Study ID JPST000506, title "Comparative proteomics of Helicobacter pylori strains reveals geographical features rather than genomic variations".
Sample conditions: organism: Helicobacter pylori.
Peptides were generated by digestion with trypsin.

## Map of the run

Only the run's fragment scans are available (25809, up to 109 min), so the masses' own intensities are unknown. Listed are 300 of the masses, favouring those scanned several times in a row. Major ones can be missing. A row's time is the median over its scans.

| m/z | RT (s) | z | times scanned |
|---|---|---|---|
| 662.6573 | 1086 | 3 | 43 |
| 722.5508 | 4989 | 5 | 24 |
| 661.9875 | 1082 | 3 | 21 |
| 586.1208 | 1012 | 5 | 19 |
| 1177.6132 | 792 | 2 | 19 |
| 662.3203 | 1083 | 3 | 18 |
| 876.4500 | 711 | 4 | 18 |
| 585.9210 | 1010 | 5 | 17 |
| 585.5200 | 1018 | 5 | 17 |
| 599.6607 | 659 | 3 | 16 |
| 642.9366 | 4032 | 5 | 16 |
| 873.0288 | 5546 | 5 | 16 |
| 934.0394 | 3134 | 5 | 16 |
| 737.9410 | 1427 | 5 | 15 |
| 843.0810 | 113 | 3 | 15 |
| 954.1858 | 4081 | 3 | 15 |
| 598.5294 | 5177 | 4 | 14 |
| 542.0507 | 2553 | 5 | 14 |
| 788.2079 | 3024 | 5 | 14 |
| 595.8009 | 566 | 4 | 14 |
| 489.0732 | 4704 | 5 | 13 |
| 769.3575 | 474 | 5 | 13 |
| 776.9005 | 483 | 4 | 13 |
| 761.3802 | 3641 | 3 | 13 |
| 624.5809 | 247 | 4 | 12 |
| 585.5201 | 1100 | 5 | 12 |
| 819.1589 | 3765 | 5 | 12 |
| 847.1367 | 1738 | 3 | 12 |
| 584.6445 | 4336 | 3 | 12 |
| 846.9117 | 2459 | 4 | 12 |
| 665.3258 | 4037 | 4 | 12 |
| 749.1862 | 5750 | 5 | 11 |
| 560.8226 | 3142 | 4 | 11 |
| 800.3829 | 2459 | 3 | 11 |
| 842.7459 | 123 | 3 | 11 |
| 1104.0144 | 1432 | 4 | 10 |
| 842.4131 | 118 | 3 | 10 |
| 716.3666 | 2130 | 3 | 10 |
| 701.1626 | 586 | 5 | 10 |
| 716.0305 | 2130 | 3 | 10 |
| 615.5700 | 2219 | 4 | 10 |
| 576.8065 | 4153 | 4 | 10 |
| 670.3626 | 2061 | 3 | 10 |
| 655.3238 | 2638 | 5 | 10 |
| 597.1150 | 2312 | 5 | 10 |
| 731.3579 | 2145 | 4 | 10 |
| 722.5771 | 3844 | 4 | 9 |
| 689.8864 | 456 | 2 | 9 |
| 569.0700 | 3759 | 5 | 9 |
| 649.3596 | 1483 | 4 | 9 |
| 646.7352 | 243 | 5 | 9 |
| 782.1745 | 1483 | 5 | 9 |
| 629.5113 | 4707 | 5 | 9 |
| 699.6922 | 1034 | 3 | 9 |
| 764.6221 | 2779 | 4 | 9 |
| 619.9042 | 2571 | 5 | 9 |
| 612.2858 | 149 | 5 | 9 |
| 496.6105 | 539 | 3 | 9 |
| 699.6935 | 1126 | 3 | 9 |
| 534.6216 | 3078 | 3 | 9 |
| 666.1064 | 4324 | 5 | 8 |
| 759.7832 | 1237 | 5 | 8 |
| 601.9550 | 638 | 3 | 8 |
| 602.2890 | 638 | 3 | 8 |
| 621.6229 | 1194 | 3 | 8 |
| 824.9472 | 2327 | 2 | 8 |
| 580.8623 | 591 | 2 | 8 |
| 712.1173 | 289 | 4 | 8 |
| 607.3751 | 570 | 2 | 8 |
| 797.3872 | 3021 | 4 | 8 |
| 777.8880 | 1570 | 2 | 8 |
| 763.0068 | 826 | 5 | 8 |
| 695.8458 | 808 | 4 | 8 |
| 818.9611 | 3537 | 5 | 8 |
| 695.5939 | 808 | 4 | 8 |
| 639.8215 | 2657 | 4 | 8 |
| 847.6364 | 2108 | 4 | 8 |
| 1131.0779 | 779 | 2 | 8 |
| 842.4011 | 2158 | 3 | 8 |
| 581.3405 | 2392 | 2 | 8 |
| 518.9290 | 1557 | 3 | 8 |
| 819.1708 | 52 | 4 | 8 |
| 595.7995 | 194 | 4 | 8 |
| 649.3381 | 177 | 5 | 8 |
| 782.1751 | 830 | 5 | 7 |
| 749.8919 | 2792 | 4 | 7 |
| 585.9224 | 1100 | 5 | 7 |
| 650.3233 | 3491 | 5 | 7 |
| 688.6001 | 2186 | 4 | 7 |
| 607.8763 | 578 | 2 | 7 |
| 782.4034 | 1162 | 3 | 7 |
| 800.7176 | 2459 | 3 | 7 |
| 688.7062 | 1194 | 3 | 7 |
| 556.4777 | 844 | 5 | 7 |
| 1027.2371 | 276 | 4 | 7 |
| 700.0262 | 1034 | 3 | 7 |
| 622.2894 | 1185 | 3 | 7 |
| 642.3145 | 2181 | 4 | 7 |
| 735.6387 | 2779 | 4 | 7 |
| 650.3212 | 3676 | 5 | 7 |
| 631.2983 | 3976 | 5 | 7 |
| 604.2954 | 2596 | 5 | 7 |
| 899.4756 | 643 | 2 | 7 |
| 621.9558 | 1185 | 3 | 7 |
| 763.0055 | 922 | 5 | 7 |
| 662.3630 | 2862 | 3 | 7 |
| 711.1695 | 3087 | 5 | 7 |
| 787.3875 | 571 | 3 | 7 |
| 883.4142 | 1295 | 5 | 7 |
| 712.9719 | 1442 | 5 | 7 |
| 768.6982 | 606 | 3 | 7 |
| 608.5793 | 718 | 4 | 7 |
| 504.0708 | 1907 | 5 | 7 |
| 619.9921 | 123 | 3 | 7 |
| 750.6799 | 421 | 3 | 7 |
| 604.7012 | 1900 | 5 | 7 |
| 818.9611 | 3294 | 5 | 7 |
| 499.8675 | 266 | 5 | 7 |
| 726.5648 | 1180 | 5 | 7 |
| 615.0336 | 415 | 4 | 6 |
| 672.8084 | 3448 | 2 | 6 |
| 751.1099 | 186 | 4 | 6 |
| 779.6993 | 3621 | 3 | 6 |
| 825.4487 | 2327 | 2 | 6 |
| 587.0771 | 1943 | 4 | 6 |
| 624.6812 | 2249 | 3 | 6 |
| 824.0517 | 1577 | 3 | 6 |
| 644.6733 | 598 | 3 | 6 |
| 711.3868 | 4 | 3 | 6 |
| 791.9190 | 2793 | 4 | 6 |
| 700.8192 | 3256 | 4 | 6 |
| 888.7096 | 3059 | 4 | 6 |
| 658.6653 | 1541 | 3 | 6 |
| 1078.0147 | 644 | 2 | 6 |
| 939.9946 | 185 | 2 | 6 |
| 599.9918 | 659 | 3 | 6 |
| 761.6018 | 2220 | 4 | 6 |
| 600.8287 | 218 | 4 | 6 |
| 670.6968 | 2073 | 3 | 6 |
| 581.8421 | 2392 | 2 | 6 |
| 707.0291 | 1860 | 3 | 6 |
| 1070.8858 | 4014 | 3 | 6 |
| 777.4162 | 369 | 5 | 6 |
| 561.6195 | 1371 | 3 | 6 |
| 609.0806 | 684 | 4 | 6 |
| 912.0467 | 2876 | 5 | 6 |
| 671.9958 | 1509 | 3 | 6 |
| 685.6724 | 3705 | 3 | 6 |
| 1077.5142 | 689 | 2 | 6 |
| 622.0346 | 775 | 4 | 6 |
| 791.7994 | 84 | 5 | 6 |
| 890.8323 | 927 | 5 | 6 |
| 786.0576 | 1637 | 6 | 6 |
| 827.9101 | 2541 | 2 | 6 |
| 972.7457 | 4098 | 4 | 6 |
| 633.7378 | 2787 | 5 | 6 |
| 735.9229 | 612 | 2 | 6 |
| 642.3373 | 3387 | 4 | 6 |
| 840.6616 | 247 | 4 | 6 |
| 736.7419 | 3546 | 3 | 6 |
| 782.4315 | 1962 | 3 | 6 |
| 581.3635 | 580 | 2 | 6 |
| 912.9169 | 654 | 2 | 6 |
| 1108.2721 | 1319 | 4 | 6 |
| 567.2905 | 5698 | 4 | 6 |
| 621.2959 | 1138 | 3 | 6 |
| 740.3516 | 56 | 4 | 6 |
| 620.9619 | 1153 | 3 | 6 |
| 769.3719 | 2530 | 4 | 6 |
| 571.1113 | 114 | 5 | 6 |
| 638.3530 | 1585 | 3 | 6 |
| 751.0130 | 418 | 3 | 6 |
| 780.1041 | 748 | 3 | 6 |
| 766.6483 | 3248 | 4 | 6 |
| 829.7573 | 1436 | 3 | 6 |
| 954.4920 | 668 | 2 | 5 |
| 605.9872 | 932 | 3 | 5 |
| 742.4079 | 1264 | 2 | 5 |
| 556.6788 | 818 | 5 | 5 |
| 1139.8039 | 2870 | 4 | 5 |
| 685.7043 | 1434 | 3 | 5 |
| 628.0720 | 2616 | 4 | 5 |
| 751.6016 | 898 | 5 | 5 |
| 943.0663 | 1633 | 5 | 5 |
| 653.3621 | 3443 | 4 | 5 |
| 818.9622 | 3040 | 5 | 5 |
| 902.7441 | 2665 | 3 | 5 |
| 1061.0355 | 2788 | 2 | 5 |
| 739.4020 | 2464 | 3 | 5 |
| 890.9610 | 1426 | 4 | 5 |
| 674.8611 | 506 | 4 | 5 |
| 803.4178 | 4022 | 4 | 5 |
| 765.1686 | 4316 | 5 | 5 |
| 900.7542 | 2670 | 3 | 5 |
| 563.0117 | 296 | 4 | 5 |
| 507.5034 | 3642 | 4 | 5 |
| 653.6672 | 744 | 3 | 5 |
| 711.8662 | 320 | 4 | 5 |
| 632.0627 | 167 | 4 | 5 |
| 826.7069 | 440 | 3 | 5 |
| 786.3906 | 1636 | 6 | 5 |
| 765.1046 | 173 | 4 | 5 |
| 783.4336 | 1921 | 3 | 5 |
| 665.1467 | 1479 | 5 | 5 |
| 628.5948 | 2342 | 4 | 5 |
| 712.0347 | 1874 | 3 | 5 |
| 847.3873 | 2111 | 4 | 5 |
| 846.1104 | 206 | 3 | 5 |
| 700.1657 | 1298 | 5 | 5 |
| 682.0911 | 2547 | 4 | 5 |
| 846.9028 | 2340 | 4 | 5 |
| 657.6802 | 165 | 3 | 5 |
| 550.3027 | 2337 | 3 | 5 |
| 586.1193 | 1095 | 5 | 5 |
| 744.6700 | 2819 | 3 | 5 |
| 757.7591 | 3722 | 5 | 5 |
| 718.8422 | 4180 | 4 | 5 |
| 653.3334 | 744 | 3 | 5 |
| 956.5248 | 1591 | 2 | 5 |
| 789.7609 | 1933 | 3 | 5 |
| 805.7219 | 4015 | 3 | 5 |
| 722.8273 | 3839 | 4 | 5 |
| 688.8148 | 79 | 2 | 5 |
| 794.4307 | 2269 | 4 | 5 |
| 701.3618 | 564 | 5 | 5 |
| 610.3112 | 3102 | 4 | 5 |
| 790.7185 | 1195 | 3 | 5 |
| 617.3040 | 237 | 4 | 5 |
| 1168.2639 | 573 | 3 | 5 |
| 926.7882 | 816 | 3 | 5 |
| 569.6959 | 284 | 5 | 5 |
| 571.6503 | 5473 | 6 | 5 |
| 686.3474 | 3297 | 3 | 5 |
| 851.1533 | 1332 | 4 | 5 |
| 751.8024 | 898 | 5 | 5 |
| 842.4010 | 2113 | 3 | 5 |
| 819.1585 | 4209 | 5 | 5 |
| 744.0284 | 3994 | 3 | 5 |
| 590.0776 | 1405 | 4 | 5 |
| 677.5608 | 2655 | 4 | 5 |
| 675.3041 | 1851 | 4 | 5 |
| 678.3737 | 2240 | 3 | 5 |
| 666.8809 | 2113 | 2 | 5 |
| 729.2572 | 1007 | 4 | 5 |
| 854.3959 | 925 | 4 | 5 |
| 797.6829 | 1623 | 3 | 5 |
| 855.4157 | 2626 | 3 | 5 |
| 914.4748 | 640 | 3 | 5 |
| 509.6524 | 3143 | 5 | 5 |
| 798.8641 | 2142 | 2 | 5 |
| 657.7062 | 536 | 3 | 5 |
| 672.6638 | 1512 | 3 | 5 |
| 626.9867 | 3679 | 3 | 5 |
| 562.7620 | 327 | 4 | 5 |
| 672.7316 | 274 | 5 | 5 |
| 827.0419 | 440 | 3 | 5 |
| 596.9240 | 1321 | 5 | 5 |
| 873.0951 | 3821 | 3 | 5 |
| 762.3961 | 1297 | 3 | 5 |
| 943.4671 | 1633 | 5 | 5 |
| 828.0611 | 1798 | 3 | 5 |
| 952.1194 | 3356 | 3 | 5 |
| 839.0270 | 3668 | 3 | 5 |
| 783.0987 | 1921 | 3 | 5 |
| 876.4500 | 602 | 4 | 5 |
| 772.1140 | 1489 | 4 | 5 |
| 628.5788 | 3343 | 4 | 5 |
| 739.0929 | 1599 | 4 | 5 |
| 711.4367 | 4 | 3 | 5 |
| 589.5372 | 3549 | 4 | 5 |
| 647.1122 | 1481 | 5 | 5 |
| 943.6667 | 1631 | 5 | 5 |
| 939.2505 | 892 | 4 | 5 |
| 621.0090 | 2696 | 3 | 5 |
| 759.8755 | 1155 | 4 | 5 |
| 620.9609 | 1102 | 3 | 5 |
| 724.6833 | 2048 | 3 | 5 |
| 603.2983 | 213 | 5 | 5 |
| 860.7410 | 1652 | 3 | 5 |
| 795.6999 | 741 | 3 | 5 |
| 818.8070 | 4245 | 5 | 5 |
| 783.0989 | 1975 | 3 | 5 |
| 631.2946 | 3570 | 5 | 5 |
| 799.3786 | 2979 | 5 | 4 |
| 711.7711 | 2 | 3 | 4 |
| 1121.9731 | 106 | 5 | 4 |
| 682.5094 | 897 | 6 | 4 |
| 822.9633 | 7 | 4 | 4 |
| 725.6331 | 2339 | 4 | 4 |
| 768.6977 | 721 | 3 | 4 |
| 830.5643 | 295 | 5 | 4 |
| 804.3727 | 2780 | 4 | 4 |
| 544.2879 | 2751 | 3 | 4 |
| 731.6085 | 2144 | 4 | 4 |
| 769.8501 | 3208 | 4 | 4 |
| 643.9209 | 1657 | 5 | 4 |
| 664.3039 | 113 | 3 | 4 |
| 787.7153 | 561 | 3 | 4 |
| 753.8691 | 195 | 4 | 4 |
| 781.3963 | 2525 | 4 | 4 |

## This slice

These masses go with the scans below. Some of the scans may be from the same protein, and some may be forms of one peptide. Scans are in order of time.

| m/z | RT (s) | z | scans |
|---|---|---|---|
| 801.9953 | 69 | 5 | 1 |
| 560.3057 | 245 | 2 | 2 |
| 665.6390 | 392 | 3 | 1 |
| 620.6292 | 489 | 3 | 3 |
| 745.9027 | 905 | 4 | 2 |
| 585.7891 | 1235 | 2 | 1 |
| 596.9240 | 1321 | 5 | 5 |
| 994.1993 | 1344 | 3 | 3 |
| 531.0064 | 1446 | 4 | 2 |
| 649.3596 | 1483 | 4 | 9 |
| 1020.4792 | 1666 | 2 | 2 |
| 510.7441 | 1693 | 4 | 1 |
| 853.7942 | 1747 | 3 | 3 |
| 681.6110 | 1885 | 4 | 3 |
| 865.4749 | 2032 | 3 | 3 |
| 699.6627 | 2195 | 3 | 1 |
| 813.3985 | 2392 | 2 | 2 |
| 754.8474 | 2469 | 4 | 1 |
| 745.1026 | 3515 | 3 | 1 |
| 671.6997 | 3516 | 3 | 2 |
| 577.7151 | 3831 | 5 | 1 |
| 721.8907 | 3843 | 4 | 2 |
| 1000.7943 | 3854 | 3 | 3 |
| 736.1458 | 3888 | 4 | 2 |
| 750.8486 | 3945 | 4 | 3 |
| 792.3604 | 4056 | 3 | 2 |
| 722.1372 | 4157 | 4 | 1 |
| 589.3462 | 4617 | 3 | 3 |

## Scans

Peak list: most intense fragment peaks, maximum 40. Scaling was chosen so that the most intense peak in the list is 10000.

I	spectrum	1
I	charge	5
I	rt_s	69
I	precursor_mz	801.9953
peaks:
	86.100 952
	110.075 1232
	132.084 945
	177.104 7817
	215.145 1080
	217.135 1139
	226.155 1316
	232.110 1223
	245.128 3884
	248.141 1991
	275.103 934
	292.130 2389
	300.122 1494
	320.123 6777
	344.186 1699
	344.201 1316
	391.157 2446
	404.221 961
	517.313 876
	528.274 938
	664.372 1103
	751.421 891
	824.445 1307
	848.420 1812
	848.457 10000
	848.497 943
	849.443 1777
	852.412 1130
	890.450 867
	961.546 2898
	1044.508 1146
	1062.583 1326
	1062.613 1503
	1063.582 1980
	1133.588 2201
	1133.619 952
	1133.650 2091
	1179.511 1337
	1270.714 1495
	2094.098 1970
Ion assignments:
y3 404.221
y4 517.313
y5 664.372
y6 751.421
y7 848.457
y8 961.546
y9 1062.583
y10 1133.619
y19 2094.098
b2 320.123
b3 391.157
b9-H2O 1044.508
a1 177.104
a2 292.130
int PK 226.155
int PF 245.128
ID: [+57.0215]-FDAPFVLQSFC[+57.0215]HTAAYPKPSDVSLHATLPSFITQR
Confidence: outside chance
Source protein: a variant or close relative of Aconitate hydratase B (acnB, Q9ZL64), if the peptide is right

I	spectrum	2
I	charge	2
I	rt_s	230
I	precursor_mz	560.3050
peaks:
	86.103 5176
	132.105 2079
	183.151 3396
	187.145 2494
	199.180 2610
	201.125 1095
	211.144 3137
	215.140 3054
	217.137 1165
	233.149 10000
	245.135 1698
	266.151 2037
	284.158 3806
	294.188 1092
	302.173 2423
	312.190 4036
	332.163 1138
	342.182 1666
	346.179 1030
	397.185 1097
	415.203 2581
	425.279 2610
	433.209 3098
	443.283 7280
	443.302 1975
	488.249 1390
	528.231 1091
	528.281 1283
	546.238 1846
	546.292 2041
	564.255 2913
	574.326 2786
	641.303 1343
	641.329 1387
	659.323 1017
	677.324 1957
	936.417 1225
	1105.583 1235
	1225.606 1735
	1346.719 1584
Ion assignments:
y2 233.149
y4 443.283
y5 574.326
b2 201.125
b3 302.173
b5 546.292
b6 677.324
y2-H2O 215.140
y4-H2O 425.279
b3-H2O 284.158
b5-H2O 528.281
b6-H2O 659.323
int PI 211.144
int PIT 312.190
int MPI 342.182
int TLM 346.179
int STLM 433.209
ID: ISTLMMPITL
Confidence: probable
Source protein: Beta sliding clamp (dnaN, A0A238GUR1)

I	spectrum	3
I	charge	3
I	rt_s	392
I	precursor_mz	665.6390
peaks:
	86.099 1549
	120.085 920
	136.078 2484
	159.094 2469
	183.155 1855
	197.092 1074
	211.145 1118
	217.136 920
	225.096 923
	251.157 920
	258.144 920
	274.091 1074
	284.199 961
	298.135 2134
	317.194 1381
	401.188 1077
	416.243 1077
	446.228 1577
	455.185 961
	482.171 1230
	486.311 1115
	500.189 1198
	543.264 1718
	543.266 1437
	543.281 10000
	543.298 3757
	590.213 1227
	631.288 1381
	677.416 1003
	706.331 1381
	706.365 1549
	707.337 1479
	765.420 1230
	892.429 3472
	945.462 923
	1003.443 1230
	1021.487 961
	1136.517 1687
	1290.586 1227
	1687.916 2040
Ion assignments:
y3 317.194
y4 446.228
y5 543.281
y6 706.365
y7 892.429
b3 284.199
y8-NH3 1003.443
Imm-L/I 86.099
Imm-Y 136.078
Imm-W 159.094
ID: LGLMVC[+57.0215]WDQWYPEAAR
Confidence: probable
Source protein: Carbon-nitrogen hydrolase (HPKE_09240, A0A7G1HN49)

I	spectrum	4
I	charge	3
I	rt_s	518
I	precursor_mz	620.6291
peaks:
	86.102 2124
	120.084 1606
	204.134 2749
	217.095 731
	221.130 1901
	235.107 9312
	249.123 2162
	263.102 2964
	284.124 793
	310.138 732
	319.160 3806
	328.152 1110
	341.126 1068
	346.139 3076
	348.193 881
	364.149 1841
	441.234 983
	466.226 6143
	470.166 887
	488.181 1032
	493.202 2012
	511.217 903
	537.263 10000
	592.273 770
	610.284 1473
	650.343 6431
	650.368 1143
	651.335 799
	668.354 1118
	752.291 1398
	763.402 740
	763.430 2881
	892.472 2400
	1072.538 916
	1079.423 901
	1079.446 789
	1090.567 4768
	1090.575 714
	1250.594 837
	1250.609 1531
Ion assignments: nothing assigned
ID: none found

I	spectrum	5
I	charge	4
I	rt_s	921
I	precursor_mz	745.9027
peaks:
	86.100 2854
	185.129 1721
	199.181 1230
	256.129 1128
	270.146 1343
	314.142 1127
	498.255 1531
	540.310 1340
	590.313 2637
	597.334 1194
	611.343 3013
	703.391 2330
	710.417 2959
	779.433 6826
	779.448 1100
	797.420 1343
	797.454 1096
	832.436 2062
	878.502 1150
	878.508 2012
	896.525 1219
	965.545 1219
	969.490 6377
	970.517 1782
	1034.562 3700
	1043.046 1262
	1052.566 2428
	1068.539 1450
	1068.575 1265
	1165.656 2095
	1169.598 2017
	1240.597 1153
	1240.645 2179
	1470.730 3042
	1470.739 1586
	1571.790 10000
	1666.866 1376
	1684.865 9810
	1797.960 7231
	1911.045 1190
Ion assignments:
y4 590.313
y5 703.391
y6 832.436
y7 969.490
y8 1068.575
y9 1169.598
y10 1240.645
y12 1470.739
y13 1571.790
y14 1684.865
y15 1797.960
y16 1911.045
y18++ 1043.046
b2 185.129
b5 540.310
b6 611.343
b7 710.417
b8 797.454
b9 896.525
y14-H2O 1666.866
y18-NH3++ 1034.562
b8-H2O 779.448
b9-H2O 878.508
b10-H2O 965.545
b11-H2O 1052.566
b12-H2O 1165.656
int QNA 314.142
ID: IALQNAVSVSSLLLTTEATVHEIK[+57.0215]EEK
Confidence: outside chance
Other possibilities: IALQNAVSVSSLLLTTEATVHEIKEE[+57.0215]K [outside chance]; IALQNAVSVSSLLLTTEATVHEIKE[+57.0215]EK [outside chance]
Same sequence; the site is what is uncertain.
Source protein: Chaperonin GroEL (groEL, P42383), if the peptide is right

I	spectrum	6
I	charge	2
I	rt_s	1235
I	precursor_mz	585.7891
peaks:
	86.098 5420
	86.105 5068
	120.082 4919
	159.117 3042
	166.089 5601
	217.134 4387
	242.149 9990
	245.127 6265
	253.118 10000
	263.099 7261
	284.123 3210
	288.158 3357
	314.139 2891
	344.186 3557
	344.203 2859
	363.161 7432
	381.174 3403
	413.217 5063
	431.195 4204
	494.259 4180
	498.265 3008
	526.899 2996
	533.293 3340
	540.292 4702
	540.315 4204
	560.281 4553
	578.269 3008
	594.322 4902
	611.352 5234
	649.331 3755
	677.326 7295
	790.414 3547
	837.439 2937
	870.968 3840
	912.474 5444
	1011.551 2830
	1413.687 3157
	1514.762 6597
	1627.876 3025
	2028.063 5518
Ion assignments:
y1 166.089
y2 253.118
y3 381.174
y4 494.259
y7 837.439
b2 263.099
b4 431.195
b5 578.269
b6 677.326
b7 790.414
y3-H2O 363.161
a6 649.331
int DAP 284.123
Imm-L/I 86.098
Imm-F 120.082
ID: FDAPFVLQSF
Confidence: secure
Source protein: Aconitate hydratase B (acnB, Q9ZL64)

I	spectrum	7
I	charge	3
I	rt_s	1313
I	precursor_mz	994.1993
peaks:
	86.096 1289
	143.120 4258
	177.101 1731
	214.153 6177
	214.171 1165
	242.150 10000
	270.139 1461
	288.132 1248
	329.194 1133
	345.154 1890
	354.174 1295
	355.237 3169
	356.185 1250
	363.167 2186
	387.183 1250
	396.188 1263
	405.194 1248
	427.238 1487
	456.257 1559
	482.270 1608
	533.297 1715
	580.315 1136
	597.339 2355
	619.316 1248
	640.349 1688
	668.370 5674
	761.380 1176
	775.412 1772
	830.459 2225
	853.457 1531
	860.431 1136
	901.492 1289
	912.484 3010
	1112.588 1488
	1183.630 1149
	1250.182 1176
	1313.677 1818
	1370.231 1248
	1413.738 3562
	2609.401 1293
Ion assignments:
y3 405.194
y4 533.297
y6 775.412
y7 912.484
y9 1112.588
y10 1183.630
y12 1413.738
y24++ 1313.677
y25++ 1370.231
b2 242.150
b3 355.237
b5 597.339
b6 668.370
y3-H2O 387.183
y24-NH3 2609.401
b5-NH3 580.315
a1 143.120
a2 214.153
Imm-L/I 86.096
ID: [+57.0215]-IALQNAVSVSSLLLTTEATVHEIKEEK
Confidence: outside chance
Source protein: Chaperonin GroEL (groEL, P42383), if the peptide is right

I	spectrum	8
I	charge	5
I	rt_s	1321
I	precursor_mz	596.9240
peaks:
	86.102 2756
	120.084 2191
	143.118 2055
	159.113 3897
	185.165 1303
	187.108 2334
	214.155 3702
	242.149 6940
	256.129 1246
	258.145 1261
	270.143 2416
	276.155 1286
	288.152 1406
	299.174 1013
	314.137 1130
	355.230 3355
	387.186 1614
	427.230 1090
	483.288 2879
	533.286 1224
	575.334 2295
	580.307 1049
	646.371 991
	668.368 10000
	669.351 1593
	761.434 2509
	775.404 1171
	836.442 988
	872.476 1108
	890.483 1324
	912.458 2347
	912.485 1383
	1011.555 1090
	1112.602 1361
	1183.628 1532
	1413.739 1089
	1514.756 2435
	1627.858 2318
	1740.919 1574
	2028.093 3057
Ion assignments:
y2 276.155
y4 533.286
y5 646.371
y6 775.404
y7 912.485
y8 1011.555
y9 1112.602
y10 1183.628
y12 1413.739
y13 1514.756
y14 1627.858
y15 1740.919
y18 2028.093
b2 242.149
b3 355.230
b4 483.288
b6 668.368
y2-H2O 258.145
y3-H2O 387.186
b5-NH3 580.307
b8-H2O 836.442
a1 143.118
a2 214.155
int VS-CO 159.113
int VS 187.108
int SSL-H2O 270.143
int SSL 288.152
int ALQN 427.230
ID: [+57.0215]-IALQNAVSVSSLLLTTEATVHEIKEEK
Confidence: favoured
Source protein: Chaperonin GroEL (groEL, P42383), if the peptide is right

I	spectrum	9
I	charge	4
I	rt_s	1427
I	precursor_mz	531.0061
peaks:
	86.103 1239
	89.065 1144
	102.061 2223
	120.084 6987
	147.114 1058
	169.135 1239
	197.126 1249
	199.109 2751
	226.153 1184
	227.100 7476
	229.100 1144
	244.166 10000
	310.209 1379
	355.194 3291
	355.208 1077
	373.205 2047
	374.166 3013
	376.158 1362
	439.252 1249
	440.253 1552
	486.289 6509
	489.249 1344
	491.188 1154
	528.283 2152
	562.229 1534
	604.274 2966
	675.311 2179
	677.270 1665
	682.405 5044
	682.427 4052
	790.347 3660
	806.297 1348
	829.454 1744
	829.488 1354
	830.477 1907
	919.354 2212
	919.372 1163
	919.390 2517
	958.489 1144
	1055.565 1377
Ion assignments:
y1 147.114
y2 244.166
y3 373.205
y4 486.289
y6 682.405
y7 829.488
y9 1055.565
y9++ 528.283
b4 489.249
b5 604.274
b6 675.311
b7 790.347
b8 919.390
y2-H2O 226.153
y3-H2O 355.194
int PV 197.126
int PE 227.100
int PM 229.100
int PVI 310.209
int EFP 374.166
int PVIE 439.252
int PMFD 491.188
int PMFDA 562.229
Imm-F 120.084
ID: LPMFDADEFPEFPVIEPK
Confidence: secure
Source protein: Beta sliding clamp (dnaN, A0A238GUR1)

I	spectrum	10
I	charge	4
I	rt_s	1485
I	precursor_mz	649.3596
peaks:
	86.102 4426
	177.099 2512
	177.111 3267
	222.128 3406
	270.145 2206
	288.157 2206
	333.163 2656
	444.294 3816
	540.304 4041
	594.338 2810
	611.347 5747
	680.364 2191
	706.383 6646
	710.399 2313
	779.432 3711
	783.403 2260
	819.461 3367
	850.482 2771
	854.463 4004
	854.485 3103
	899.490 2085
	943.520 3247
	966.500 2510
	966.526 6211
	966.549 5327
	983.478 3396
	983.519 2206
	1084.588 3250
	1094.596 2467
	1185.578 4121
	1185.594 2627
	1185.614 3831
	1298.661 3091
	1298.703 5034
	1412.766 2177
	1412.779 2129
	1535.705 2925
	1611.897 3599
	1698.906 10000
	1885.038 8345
Ion assignments:
y7 854.463
y8 983.519
y10 1185.614
y11 1298.703
y12++ 706.383
y14 1611.897
y15 1698.906
y16++ 899.490
y17 1885.038
b5 540.304
b6 611.347
y8-NH3 966.500
b8-H2O 779.432
b10-NH3 966.526
b21-H2O++ 1094.596
ID: IALQNAVSVSSLLLTTEATVH[+57.0215]EIK
Confidence: outside chance
Other possibilities: IALQNAVSVSSLLLTTEATVHE[+57.0215]IK [outside chance]
Same sequence; the site is what is uncertain.
Source protein: Chaperonin GroEL (groEL, P42383), if the peptide is right

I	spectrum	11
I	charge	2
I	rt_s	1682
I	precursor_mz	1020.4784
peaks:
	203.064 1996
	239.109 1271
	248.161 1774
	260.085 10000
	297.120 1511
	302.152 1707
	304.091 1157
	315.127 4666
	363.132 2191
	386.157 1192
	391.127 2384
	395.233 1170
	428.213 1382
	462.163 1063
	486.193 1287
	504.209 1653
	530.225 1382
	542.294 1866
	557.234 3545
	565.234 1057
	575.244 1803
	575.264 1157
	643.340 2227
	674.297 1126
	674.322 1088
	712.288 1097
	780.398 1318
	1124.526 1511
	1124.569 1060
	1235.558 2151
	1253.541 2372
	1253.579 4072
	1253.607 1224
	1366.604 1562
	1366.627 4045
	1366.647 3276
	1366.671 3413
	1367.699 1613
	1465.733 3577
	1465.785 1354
Ion assignments:
y2 248.161
y3 395.233
y4 542.294
y5 643.340
y6 780.398
y9 1124.526
y10 1253.579
y11 1366.671
y12 1465.733
b2 203.064
b3 260.085
b4 391.127
b5 504.209
b6 575.244
b7 674.322
y10-H2O 1235.558
b5-H2O 486.193
b6-H2O 557.234
a4 363.132
int GML 302.152
ID: SDGMLAVIENETHTFFTK
Confidence: secure
Source protein: a variant or close relative of Beta sliding clamp (dnaN, A0A238GUR1)

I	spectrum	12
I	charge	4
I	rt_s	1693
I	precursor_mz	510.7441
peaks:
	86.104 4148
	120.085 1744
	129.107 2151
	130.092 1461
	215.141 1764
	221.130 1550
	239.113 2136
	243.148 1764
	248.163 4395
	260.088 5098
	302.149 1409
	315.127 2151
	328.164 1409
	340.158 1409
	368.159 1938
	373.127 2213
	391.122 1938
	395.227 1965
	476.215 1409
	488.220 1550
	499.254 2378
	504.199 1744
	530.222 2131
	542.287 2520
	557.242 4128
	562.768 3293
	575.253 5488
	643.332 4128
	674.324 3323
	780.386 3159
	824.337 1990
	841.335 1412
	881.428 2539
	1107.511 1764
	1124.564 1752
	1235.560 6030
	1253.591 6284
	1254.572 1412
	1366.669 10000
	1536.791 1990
Same neutral mass as scan 11, at another charge and at about the same time. Shared peaks include that scan's b4, b6, b7, y2, y3, y4, y10 and y11.
Ion assignments:
y2 248.163
y3 395.227
y4 542.287
y9++ 562.768
y10 1253.591
y11 1366.669
y13 1536.791
b3 260.088
b4 391.122
b6 575.253
b7 674.324
y9-NH3 1107.511
y10-H2O 1235.560
b6-H2O 557.242
int TH 239.113
int ETH 368.159
ID: SDGMLAVIENETHTFFTK
Confidence: secure
Source protein: a variant or close relative of Beta sliding clamp (dnaN, A0A238GUR1)

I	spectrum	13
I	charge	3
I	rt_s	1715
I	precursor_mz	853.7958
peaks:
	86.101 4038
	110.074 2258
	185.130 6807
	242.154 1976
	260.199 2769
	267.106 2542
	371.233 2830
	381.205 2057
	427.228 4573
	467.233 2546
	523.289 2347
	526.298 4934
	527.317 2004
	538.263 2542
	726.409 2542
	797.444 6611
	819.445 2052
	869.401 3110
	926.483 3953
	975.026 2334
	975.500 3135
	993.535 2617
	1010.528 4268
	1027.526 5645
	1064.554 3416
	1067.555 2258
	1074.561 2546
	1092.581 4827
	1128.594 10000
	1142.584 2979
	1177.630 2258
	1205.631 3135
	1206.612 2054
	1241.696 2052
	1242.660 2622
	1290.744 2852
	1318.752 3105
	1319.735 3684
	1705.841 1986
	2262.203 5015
Ion assignments: nothing assigned
ID: unidentified

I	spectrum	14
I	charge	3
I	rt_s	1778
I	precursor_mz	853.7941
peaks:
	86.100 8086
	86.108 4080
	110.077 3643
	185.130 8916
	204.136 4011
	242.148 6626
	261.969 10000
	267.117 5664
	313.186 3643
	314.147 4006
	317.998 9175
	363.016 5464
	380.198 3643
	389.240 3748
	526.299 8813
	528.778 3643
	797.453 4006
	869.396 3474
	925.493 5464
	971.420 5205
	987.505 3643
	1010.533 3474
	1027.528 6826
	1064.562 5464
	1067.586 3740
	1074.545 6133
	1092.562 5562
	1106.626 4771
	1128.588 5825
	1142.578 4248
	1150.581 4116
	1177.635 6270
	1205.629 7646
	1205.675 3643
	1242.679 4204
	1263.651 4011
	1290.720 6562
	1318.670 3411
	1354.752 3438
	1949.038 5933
Ion assignments: nothing assigned
ID: unidentified

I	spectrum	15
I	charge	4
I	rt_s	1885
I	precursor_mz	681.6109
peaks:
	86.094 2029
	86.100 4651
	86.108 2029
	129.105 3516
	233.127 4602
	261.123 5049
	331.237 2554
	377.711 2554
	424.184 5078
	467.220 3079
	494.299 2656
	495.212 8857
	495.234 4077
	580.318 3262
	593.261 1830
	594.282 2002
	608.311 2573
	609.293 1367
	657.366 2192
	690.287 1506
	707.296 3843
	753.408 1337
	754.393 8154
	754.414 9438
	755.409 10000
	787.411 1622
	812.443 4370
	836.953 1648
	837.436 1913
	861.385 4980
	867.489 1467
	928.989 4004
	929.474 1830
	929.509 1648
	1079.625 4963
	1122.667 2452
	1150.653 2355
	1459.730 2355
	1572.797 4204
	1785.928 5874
Ion assignments:
y3 331.237
y4 494.299
y5 657.366
y6 754.414
y6++ 377.711
y7 867.489
b8 861.385
b13 1459.730
b14 1572.797
b16 1785.928
b17++ 928.989
b6-NH3 690.287
int PYY 424.184
int PYYAI 608.311
Imm-L/I 86.094
ID: FKGEMNPGITLRDLVNAIPYYAIK
Confidence: probable
Source protein: Aconitate hydratase B (acnB, Q9ZL64)

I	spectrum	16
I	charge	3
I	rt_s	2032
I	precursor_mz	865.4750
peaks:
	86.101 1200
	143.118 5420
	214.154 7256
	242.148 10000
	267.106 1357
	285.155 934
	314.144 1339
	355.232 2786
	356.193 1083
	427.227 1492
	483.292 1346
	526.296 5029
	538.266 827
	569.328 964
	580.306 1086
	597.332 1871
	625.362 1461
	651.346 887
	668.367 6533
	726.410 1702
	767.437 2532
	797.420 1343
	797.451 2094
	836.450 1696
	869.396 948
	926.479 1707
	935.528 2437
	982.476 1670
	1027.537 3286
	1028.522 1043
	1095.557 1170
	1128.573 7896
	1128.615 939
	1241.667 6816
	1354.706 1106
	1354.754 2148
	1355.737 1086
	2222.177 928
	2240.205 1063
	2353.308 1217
Ion assignments:
y4 526.296
y5 625.362
y6 726.410
y7 797.451
y9 1027.537
y10 1128.573
y11 1241.667
y12 1354.754
y21 2240.205
y22 2353.308
b2 242.148
b3 355.232
b4 483.292
b5 597.332
b6 668.367
b7 767.437
y21-H2O 2222.177
b5-NH3 580.306
b6-NH3 651.346
b8-H2O 836.450
b9-H2O 935.528
a1 143.118
a2 214.154
int HE 267.106
int NAV 285.155
int QNA 314.144
int LQN 356.193
int ALQN 427.227
ID: [+57.0215]-IALQNAVSVSSLLLTTEATVHEIK
Confidence: favoured
Source protein: Chaperonin GroEL (groEL, P42383), if the peptide is right

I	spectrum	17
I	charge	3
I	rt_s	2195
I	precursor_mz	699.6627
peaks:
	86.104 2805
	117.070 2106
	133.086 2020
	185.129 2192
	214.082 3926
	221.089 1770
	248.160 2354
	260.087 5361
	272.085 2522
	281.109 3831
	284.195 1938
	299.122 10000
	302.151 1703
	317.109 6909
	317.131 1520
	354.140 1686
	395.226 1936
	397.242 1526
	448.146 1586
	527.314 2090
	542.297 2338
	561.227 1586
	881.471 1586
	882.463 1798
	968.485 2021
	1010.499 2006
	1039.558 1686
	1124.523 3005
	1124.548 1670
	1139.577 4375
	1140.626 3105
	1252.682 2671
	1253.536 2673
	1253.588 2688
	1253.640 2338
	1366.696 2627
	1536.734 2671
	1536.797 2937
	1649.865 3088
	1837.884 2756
Relative to scan 12, this peptide measures about 57.02 Da heavier. Recurring here: scan 12's y2, y3, y4, y10 and y13. Moved by the same mass: that scan's b3 to 317.109, b4 to 448.146.
Ion assignments:
y2 248.160
y3 395.226
y4 542.297
y8 1010.499
y9 1124.548
y10 1253.588
y13 1536.797
y14 1649.865
y16 1837.884
b2 260.087
b3 317.109
b4 448.146
b5 561.227
int LAV 284.195
int GML 302.151
ID: [+57.0215]-SDGMLAVIENETHTFFTK
Confidence: favoured
Source protein: a variant or close relative of Beta sliding clamp (dnaN, A0A238GUR1), if the peptide is right

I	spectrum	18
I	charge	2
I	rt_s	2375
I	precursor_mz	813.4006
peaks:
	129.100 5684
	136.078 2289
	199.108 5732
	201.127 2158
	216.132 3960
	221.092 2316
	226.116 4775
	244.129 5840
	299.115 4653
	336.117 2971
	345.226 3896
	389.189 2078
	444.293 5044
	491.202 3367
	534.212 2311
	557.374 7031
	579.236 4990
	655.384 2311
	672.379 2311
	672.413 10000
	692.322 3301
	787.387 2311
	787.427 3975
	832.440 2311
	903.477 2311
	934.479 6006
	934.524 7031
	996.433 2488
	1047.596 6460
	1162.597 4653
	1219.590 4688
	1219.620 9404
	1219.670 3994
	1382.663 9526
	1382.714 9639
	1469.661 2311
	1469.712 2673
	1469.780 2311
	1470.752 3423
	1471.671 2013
Ion assignments:
y3 345.226
y4 444.293
y5 557.374
y6 672.413
y7 787.427
y9 1047.596
y10 1162.597
y11 1219.620
y12 1382.714
y13 1469.712
b2 244.129
b5 579.236
b6 692.322
y6-NH3 655.384
b2-H2O 226.116
b3-H2O 389.189
a2 216.132
int YG 221.092
int YGD 336.117
Imm-Y 136.078
ID: [+57.0215]-VSYGDLFDDIVLGR
Confidence: probable
Source protein: Lipoprotein (HG562_02740, A0AAE7TS54)

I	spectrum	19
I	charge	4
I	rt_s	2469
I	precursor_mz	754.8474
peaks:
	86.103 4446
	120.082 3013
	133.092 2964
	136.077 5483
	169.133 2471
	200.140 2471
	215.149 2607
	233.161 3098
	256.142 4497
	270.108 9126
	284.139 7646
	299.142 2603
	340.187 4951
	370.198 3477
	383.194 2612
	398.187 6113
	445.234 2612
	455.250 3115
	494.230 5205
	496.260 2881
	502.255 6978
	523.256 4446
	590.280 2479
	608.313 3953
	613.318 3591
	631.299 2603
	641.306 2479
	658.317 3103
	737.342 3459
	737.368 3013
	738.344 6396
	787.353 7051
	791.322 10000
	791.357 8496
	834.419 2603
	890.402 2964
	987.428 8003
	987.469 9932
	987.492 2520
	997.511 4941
Ion assignments:
y5 445.234
y6 502.255
y7 631.299
y8 791.322
y9 890.402
y10 987.469
y10++ 494.230
y16++ 787.353
b8 997.511
b5-NH3 641.306
b6-H2O 737.368
a2 233.161
int PGD 270.108
int PIE 340.187
int PGDL 383.194
int PWNPI 608.313
Imm-F 120.082
Imm-Y 136.077
ID: LFPWNPIEPWYPGDLGM[+15.9949]PVC[+57.0215]EGPGGSK
Confidence: probable
Source protein: Formamidase (amiF, O25836)

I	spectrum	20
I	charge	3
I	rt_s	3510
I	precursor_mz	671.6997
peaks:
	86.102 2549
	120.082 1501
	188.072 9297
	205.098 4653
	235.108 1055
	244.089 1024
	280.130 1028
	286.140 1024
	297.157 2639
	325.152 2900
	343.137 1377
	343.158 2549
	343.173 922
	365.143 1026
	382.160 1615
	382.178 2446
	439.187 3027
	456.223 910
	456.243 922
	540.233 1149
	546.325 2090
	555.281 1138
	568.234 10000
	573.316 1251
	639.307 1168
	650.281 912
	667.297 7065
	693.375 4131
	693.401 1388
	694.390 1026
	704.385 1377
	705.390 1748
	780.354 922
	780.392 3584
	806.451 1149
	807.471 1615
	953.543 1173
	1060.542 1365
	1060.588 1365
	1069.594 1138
Ion assignments:
y5 546.325
y6 693.401
y8 953.543
b6 704.385
b9 1060.588
Imm-F 120.082
ID: KVFDTLLQDFLFSQALK
Confidence: probable
Source protein: Peptidoglycan DD-metalloendopeptidase family protein (F7218_05210, A0A7K1P0R6)

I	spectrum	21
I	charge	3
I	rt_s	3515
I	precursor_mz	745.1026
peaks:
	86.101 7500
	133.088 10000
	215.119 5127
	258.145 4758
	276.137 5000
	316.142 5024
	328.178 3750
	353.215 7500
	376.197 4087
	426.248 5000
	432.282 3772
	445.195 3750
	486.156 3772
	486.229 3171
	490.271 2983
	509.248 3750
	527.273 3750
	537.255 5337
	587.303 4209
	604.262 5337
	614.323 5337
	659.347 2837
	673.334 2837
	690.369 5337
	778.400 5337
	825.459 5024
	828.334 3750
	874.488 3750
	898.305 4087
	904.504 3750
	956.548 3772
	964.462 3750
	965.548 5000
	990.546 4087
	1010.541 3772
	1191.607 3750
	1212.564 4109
Ion assignments: nothing assigned
ID: no peptide assigned

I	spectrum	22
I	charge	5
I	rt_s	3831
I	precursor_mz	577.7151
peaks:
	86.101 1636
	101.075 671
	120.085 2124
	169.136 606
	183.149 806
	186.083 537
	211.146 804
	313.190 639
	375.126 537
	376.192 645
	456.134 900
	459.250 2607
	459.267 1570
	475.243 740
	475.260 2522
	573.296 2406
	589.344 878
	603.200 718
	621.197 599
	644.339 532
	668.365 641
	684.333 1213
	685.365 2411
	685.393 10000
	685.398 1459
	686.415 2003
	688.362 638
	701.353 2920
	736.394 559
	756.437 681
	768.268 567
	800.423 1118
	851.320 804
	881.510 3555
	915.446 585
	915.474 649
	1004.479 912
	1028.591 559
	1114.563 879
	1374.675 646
Ion assignments:
y3 376.192
y4 475.260
y6 685.398
y8 881.510
y9 1028.591
b12 1114.563
y6-NH3 668.365
ID: GSIGSMGKPIEGFLVAAIQFPVPIVNSR
Confidence: uncertain
Source protein: Formamidase (amiF, O25836), if the peptide is right

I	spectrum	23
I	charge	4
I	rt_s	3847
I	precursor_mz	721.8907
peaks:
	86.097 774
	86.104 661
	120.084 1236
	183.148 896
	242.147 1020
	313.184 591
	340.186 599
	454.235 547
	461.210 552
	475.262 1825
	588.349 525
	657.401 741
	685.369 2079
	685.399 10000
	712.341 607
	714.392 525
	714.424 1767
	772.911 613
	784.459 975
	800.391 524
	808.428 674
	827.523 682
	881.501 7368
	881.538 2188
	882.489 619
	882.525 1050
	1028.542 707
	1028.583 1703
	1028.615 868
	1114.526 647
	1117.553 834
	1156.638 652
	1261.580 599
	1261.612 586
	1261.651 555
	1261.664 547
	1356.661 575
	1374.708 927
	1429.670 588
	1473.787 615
Ion assignments:
y4 475.262
y5 588.349
y6 685.399
y7 784.459
y9 1028.583
y10 1156.638
b13 1261.612
b14 1374.708
b15 1473.787
b16++ 772.911
b17++ 808.428
int PIE 340.186
Imm-L/I 86.097
ID: GSIGSMGKPIEGFLVAAIQFPVPIVNSR
Confidence: probable
Source protein: Formamidase (amiF, O25836)

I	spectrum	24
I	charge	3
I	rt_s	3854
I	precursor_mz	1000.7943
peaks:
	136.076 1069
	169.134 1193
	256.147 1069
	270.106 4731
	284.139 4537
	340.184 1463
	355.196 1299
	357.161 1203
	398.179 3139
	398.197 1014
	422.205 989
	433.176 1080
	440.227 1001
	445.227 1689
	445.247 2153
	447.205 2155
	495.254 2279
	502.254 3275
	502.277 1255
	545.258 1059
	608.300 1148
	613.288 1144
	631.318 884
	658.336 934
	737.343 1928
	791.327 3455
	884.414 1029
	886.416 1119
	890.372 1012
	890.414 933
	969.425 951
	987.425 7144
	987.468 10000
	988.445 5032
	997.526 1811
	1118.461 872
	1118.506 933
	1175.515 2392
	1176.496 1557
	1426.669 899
Relative to scan 19, this peptide measures about 16.00 Da lighter. Recurring here: that scan's b8, y6, y8, y9 and y10.
Ion assignments:
y5 445.247
y6 502.254
y7 631.318
y8 791.327
y9 890.414
y10 987.468
y11 1118.506
y12 1175.515
b5 658.336
b8 997.526
y7-H2O 613.288
b11-NH3 1426.669
int PVC[+57.0215] 357.161
int YPGD 433.176
int PWY 447.205
int FPWN 545.258
Imm-Y 136.076
ID: LFPWNPIEPWYPGDLGMPVC[+57.0215]EGPGGSK
Confidence: probable
Source protein: Formamidase (amiF, O25836)

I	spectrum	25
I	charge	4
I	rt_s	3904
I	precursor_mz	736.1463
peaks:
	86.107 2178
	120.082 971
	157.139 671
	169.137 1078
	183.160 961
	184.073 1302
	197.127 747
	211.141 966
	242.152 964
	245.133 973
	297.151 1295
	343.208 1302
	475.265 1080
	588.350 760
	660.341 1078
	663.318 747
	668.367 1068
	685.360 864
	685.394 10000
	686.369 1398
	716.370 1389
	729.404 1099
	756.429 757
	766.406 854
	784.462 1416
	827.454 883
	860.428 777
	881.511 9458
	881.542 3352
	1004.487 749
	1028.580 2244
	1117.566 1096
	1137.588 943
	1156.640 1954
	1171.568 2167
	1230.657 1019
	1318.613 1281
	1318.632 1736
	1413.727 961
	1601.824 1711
Ion assignments:
y4 475.265
y5 588.350
y6 685.394
y7 784.462
y8 881.511
y9 1028.580
y10 1156.640
b12 1171.568
b13 1318.632
b14++ 716.370
b16 1601.824
y6-NH3 668.367
b2-H2O 184.073
b3-H2O 297.151
b14-H2O 1413.727
int PV 197.127
int PI 211.141
Imm-F 120.082
ID: [+57.0215]-GSIGSMGKPIEGFLVAAIQFPVPIVNSR
Confidence: outside chance
Source protein: Formamidase (amiF, O25836), if the peptide is right

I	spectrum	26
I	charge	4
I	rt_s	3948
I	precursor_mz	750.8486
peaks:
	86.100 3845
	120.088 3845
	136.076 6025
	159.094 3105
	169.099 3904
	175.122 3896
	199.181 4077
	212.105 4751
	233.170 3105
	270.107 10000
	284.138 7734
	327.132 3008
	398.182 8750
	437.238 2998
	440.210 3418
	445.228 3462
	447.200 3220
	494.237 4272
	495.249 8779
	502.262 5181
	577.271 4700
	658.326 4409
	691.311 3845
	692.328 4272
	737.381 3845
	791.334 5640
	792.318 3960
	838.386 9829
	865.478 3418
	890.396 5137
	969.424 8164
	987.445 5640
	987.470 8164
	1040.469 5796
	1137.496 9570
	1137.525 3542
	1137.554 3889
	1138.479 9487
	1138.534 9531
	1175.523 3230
Same neutral mass as scan 24, at another charge, but 2 min later. Shared peaks include scan 24's b5, y6, y8, y9 and y12.
Ion assignments:
y6 502.262
y8 791.334
y9 890.396
y10 987.445
y10++ 494.237
y12 1175.523
b5 658.326
b6-H2O 737.381
int PGD 270.107
int PWN 398.182
int PIEP 437.238
int PWY 447.200
Imm-Y 136.076
Imm-W 159.094
ID: LFPWNPIEPWYPGDLGMPVC[+57.0215]EGPGGSK
Confidence: uncertain
Source protein: Formamidase (amiF, O25836), if the peptide is right

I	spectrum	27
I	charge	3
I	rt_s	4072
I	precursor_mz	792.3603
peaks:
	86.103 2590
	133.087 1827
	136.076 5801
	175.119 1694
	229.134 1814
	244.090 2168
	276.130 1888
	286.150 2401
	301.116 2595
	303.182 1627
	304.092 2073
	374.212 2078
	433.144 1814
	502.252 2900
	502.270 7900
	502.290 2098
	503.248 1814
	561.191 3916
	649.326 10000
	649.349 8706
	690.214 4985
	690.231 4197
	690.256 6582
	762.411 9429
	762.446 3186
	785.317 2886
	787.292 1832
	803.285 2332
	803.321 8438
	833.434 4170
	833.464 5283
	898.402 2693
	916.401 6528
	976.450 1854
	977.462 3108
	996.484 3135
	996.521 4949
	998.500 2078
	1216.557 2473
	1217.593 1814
Ion assignments:
y1 175.119
y3 303.182
y4 374.212
y6 502.270
y7 649.349
y8 762.411
y9 833.464
y10 996.521
b2 304.092
b3 433.144
b4 561.191
b5 690.231
b6 803.321
b7 916.401
y2-NH3 229.134
y3-NH3 286.150
b6-H2O 785.317
b7-H2O 898.402
int NE 244.090
int FGA 276.130
Imm-Y 136.076
ID: [+57.0215]-MDEQELINEGYYAIFGAAGAR
Confidence: favoured
Source protein: Aconitate hydratase B (acnB, Q9ZL64), if the peptide is right

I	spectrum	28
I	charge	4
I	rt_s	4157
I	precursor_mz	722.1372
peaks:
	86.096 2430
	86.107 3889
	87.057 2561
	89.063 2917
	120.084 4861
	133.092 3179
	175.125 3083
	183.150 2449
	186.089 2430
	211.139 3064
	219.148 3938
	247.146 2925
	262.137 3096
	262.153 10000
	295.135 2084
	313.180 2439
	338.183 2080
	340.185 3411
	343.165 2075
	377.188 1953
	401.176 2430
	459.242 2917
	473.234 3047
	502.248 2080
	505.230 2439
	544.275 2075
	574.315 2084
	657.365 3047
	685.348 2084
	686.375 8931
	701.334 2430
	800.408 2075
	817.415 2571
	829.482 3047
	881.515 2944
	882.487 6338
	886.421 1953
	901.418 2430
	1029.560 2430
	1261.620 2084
Against scan 23, this peptide measures about 0.99 Da heavier. Shared peaks include scan 23's b13. Shifted by that mass: that scan's y6 to 686.375, y9 to 1029.560.
Ion assignments:
y2 262.153
y6 686.375
y8 882.487
y9 1029.560
b13 1261.620
b8-NH3 701.334
int PIE 340.185
Imm-L/I 86.096
ID: GSIGSMGKPIEGFLVAAIQFPVPIVN[+0.9840]SR
Confidence: uncertain
Source protein: Formamidase (amiF, O25836), if the peptide is right

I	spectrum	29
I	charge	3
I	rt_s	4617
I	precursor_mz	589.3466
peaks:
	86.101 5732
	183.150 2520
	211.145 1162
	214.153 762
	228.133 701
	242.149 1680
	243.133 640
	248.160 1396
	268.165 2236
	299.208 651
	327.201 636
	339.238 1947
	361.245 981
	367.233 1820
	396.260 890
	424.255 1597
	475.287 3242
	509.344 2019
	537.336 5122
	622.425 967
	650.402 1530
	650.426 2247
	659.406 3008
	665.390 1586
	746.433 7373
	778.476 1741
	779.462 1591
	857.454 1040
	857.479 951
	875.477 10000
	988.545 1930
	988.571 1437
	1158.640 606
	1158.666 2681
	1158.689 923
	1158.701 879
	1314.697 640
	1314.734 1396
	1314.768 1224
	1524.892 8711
Ion assignments:
y2 248.160
y3 361.245
y4 475.287
y6 659.406
y7 746.433
y8 875.477
y9 988.571
y11 1158.666
y13 1314.768
y15 1524.892
b3 242.149
b8 665.390
b9 778.476
y8-H2O 857.479
a3 214.153
int IP-CO 183.150
int IP 211.145
int IN 228.133
int IE 243.133
int PIG 268.165
int IGVG 327.201
int PIGV 367.233
int PIGVG 424.255
int PIGVGL 537.336
ID: GAIPIGVGLIESAINLTK
Confidence: secure
Source protein: Purine-nucleoside phosphorylase (RGC53_07285, A0AAW8XEB1)

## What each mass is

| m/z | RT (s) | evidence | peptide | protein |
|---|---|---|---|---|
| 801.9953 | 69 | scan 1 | [+57.0215]-FDAPFVLQSFC[+57.0215]HTAAYPKPSDVSLHATLPSFITQR (only a guess) | a variant or close relative of acnB, if the peptide is right |
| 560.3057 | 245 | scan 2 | ISTLMMPITL | dnaN |
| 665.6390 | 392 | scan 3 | LGLMVC[+57.0215]WDQWYPEAAR | Carbon-nitrogen hydrolase (A0A7G1HN49) |
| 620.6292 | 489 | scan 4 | unknown | - |
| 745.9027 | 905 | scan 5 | IALQNAVSVSSLLLTTEATVHEIK[+57.0215]EEK (only a guess) | groEL, if the peptide is right |
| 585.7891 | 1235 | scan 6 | FDAPFVLQSF | acnB |
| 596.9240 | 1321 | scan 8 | [+57.0215]-IALQNAVSVSSLLLTTEATVHEIKEEK (uncertain) | groEL, if the peptide is right |
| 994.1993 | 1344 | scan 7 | [+57.0215]-IALQNAVSVSSLLLTTEATVHEIKEEK (only a guess) | groEL, if the peptide is right |
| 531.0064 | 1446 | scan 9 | LPMFDADEFPEFPVIEPK | dnaN |
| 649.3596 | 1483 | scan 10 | IALQNAVSVSSLLLTTEATVH[+57.0215]EIK (only a guess) | groEL, if the peptide is right |
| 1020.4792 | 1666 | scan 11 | SDGMLAVIENETHTFFTK | a variant or close relative of dnaN |
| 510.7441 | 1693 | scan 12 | SDGMLAVIENETHTFFTK | a variant or close relative of dnaN |
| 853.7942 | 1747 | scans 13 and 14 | unknown | - |
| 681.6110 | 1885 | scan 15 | FKGEMNPGITLRDLVNAIPYYAIK | acnB |
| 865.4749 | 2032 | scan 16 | [+57.0215]-IALQNAVSVSSLLLTTEATVHEIK (uncertain) | groEL, if the peptide is right |
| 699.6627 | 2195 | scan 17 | [+57.0215]-SDGMLAVIENETHTFFTK (uncertain) | a variant or close relative of dnaN, if the peptide is right |
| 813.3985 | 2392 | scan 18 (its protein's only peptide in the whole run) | [+57.0215]-VSYGDLFDDIVLGR | Lipoprotein (A0AAE7TS54) (rests on one peptide) |
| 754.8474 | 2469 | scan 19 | LFPWNPIEPWYPGDLGM[+15.9949]PVC[+57.0215]EGPGGSK | amiF |
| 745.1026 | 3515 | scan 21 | unknown | - |
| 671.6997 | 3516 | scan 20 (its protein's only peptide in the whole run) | KVFDTLLQDFLFSQALK | Peptidoglycan DD-metalloendopeptidase family protein (A0A7K1P0R6) (rests on one peptide) |
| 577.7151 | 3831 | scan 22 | GSIGSMGKPIEGFLVAAIQFPVPIVNSR (uncertain) | amiF, if the peptide is right |
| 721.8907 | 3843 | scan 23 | GSIGSMGKPIEGFLVAAIQFPVPIVNSR | amiF |
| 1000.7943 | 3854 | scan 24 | LFPWNPIEPWYPGDLGMPVC[+57.0215]EGPGGSK | amiF |
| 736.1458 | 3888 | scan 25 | [+57.0215]-GSIGSMGKPIEGFLVAAIQFPVPIVNSR (only a guess) | amiF, if the peptide is right |
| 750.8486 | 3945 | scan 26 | LFPWNPIEPWYPGDLGMPVC[+57.0215]EGPGGSK (uncertain) | amiF, if the peptide is right |
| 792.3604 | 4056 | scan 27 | [+57.0215]-MDEQELINEGYYAIFGAAGAR (uncertain) | acnB, if the peptide is right |
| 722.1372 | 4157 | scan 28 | GSIGSMGKPIEGFLVAAIQFPVPIVN[+0.9840]SR (uncertain) | amiF, if the peptide is right |
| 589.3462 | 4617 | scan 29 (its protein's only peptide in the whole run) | GAIPIGVGLIESAINLTK | Purine-nucleoside phosphorylase (A0AAW8XEB1) (rests on one peptide) |

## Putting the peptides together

- Scans 2, 9, 11 and 12: 3 peptides of Beta sliding clamp (dnaN, A0A238GUR1) or of its close relatives. Scan 17 may belong here too.
- Scans 6 and 15: 2 peptides of Aconitate hydratase B (acnB, Q9ZL64). These scans cover residues 424-433 and 527-550 of its 852 residues. Scans 1 and 27 may belong here too.
- Scans 19, 23 and 24: 2 peptides of Formamidase (amiF, O25836). These scans cover residues 2-29 and 134-160 of its 334 residues. Scans 22, 25, 26 and 28 may belong here too.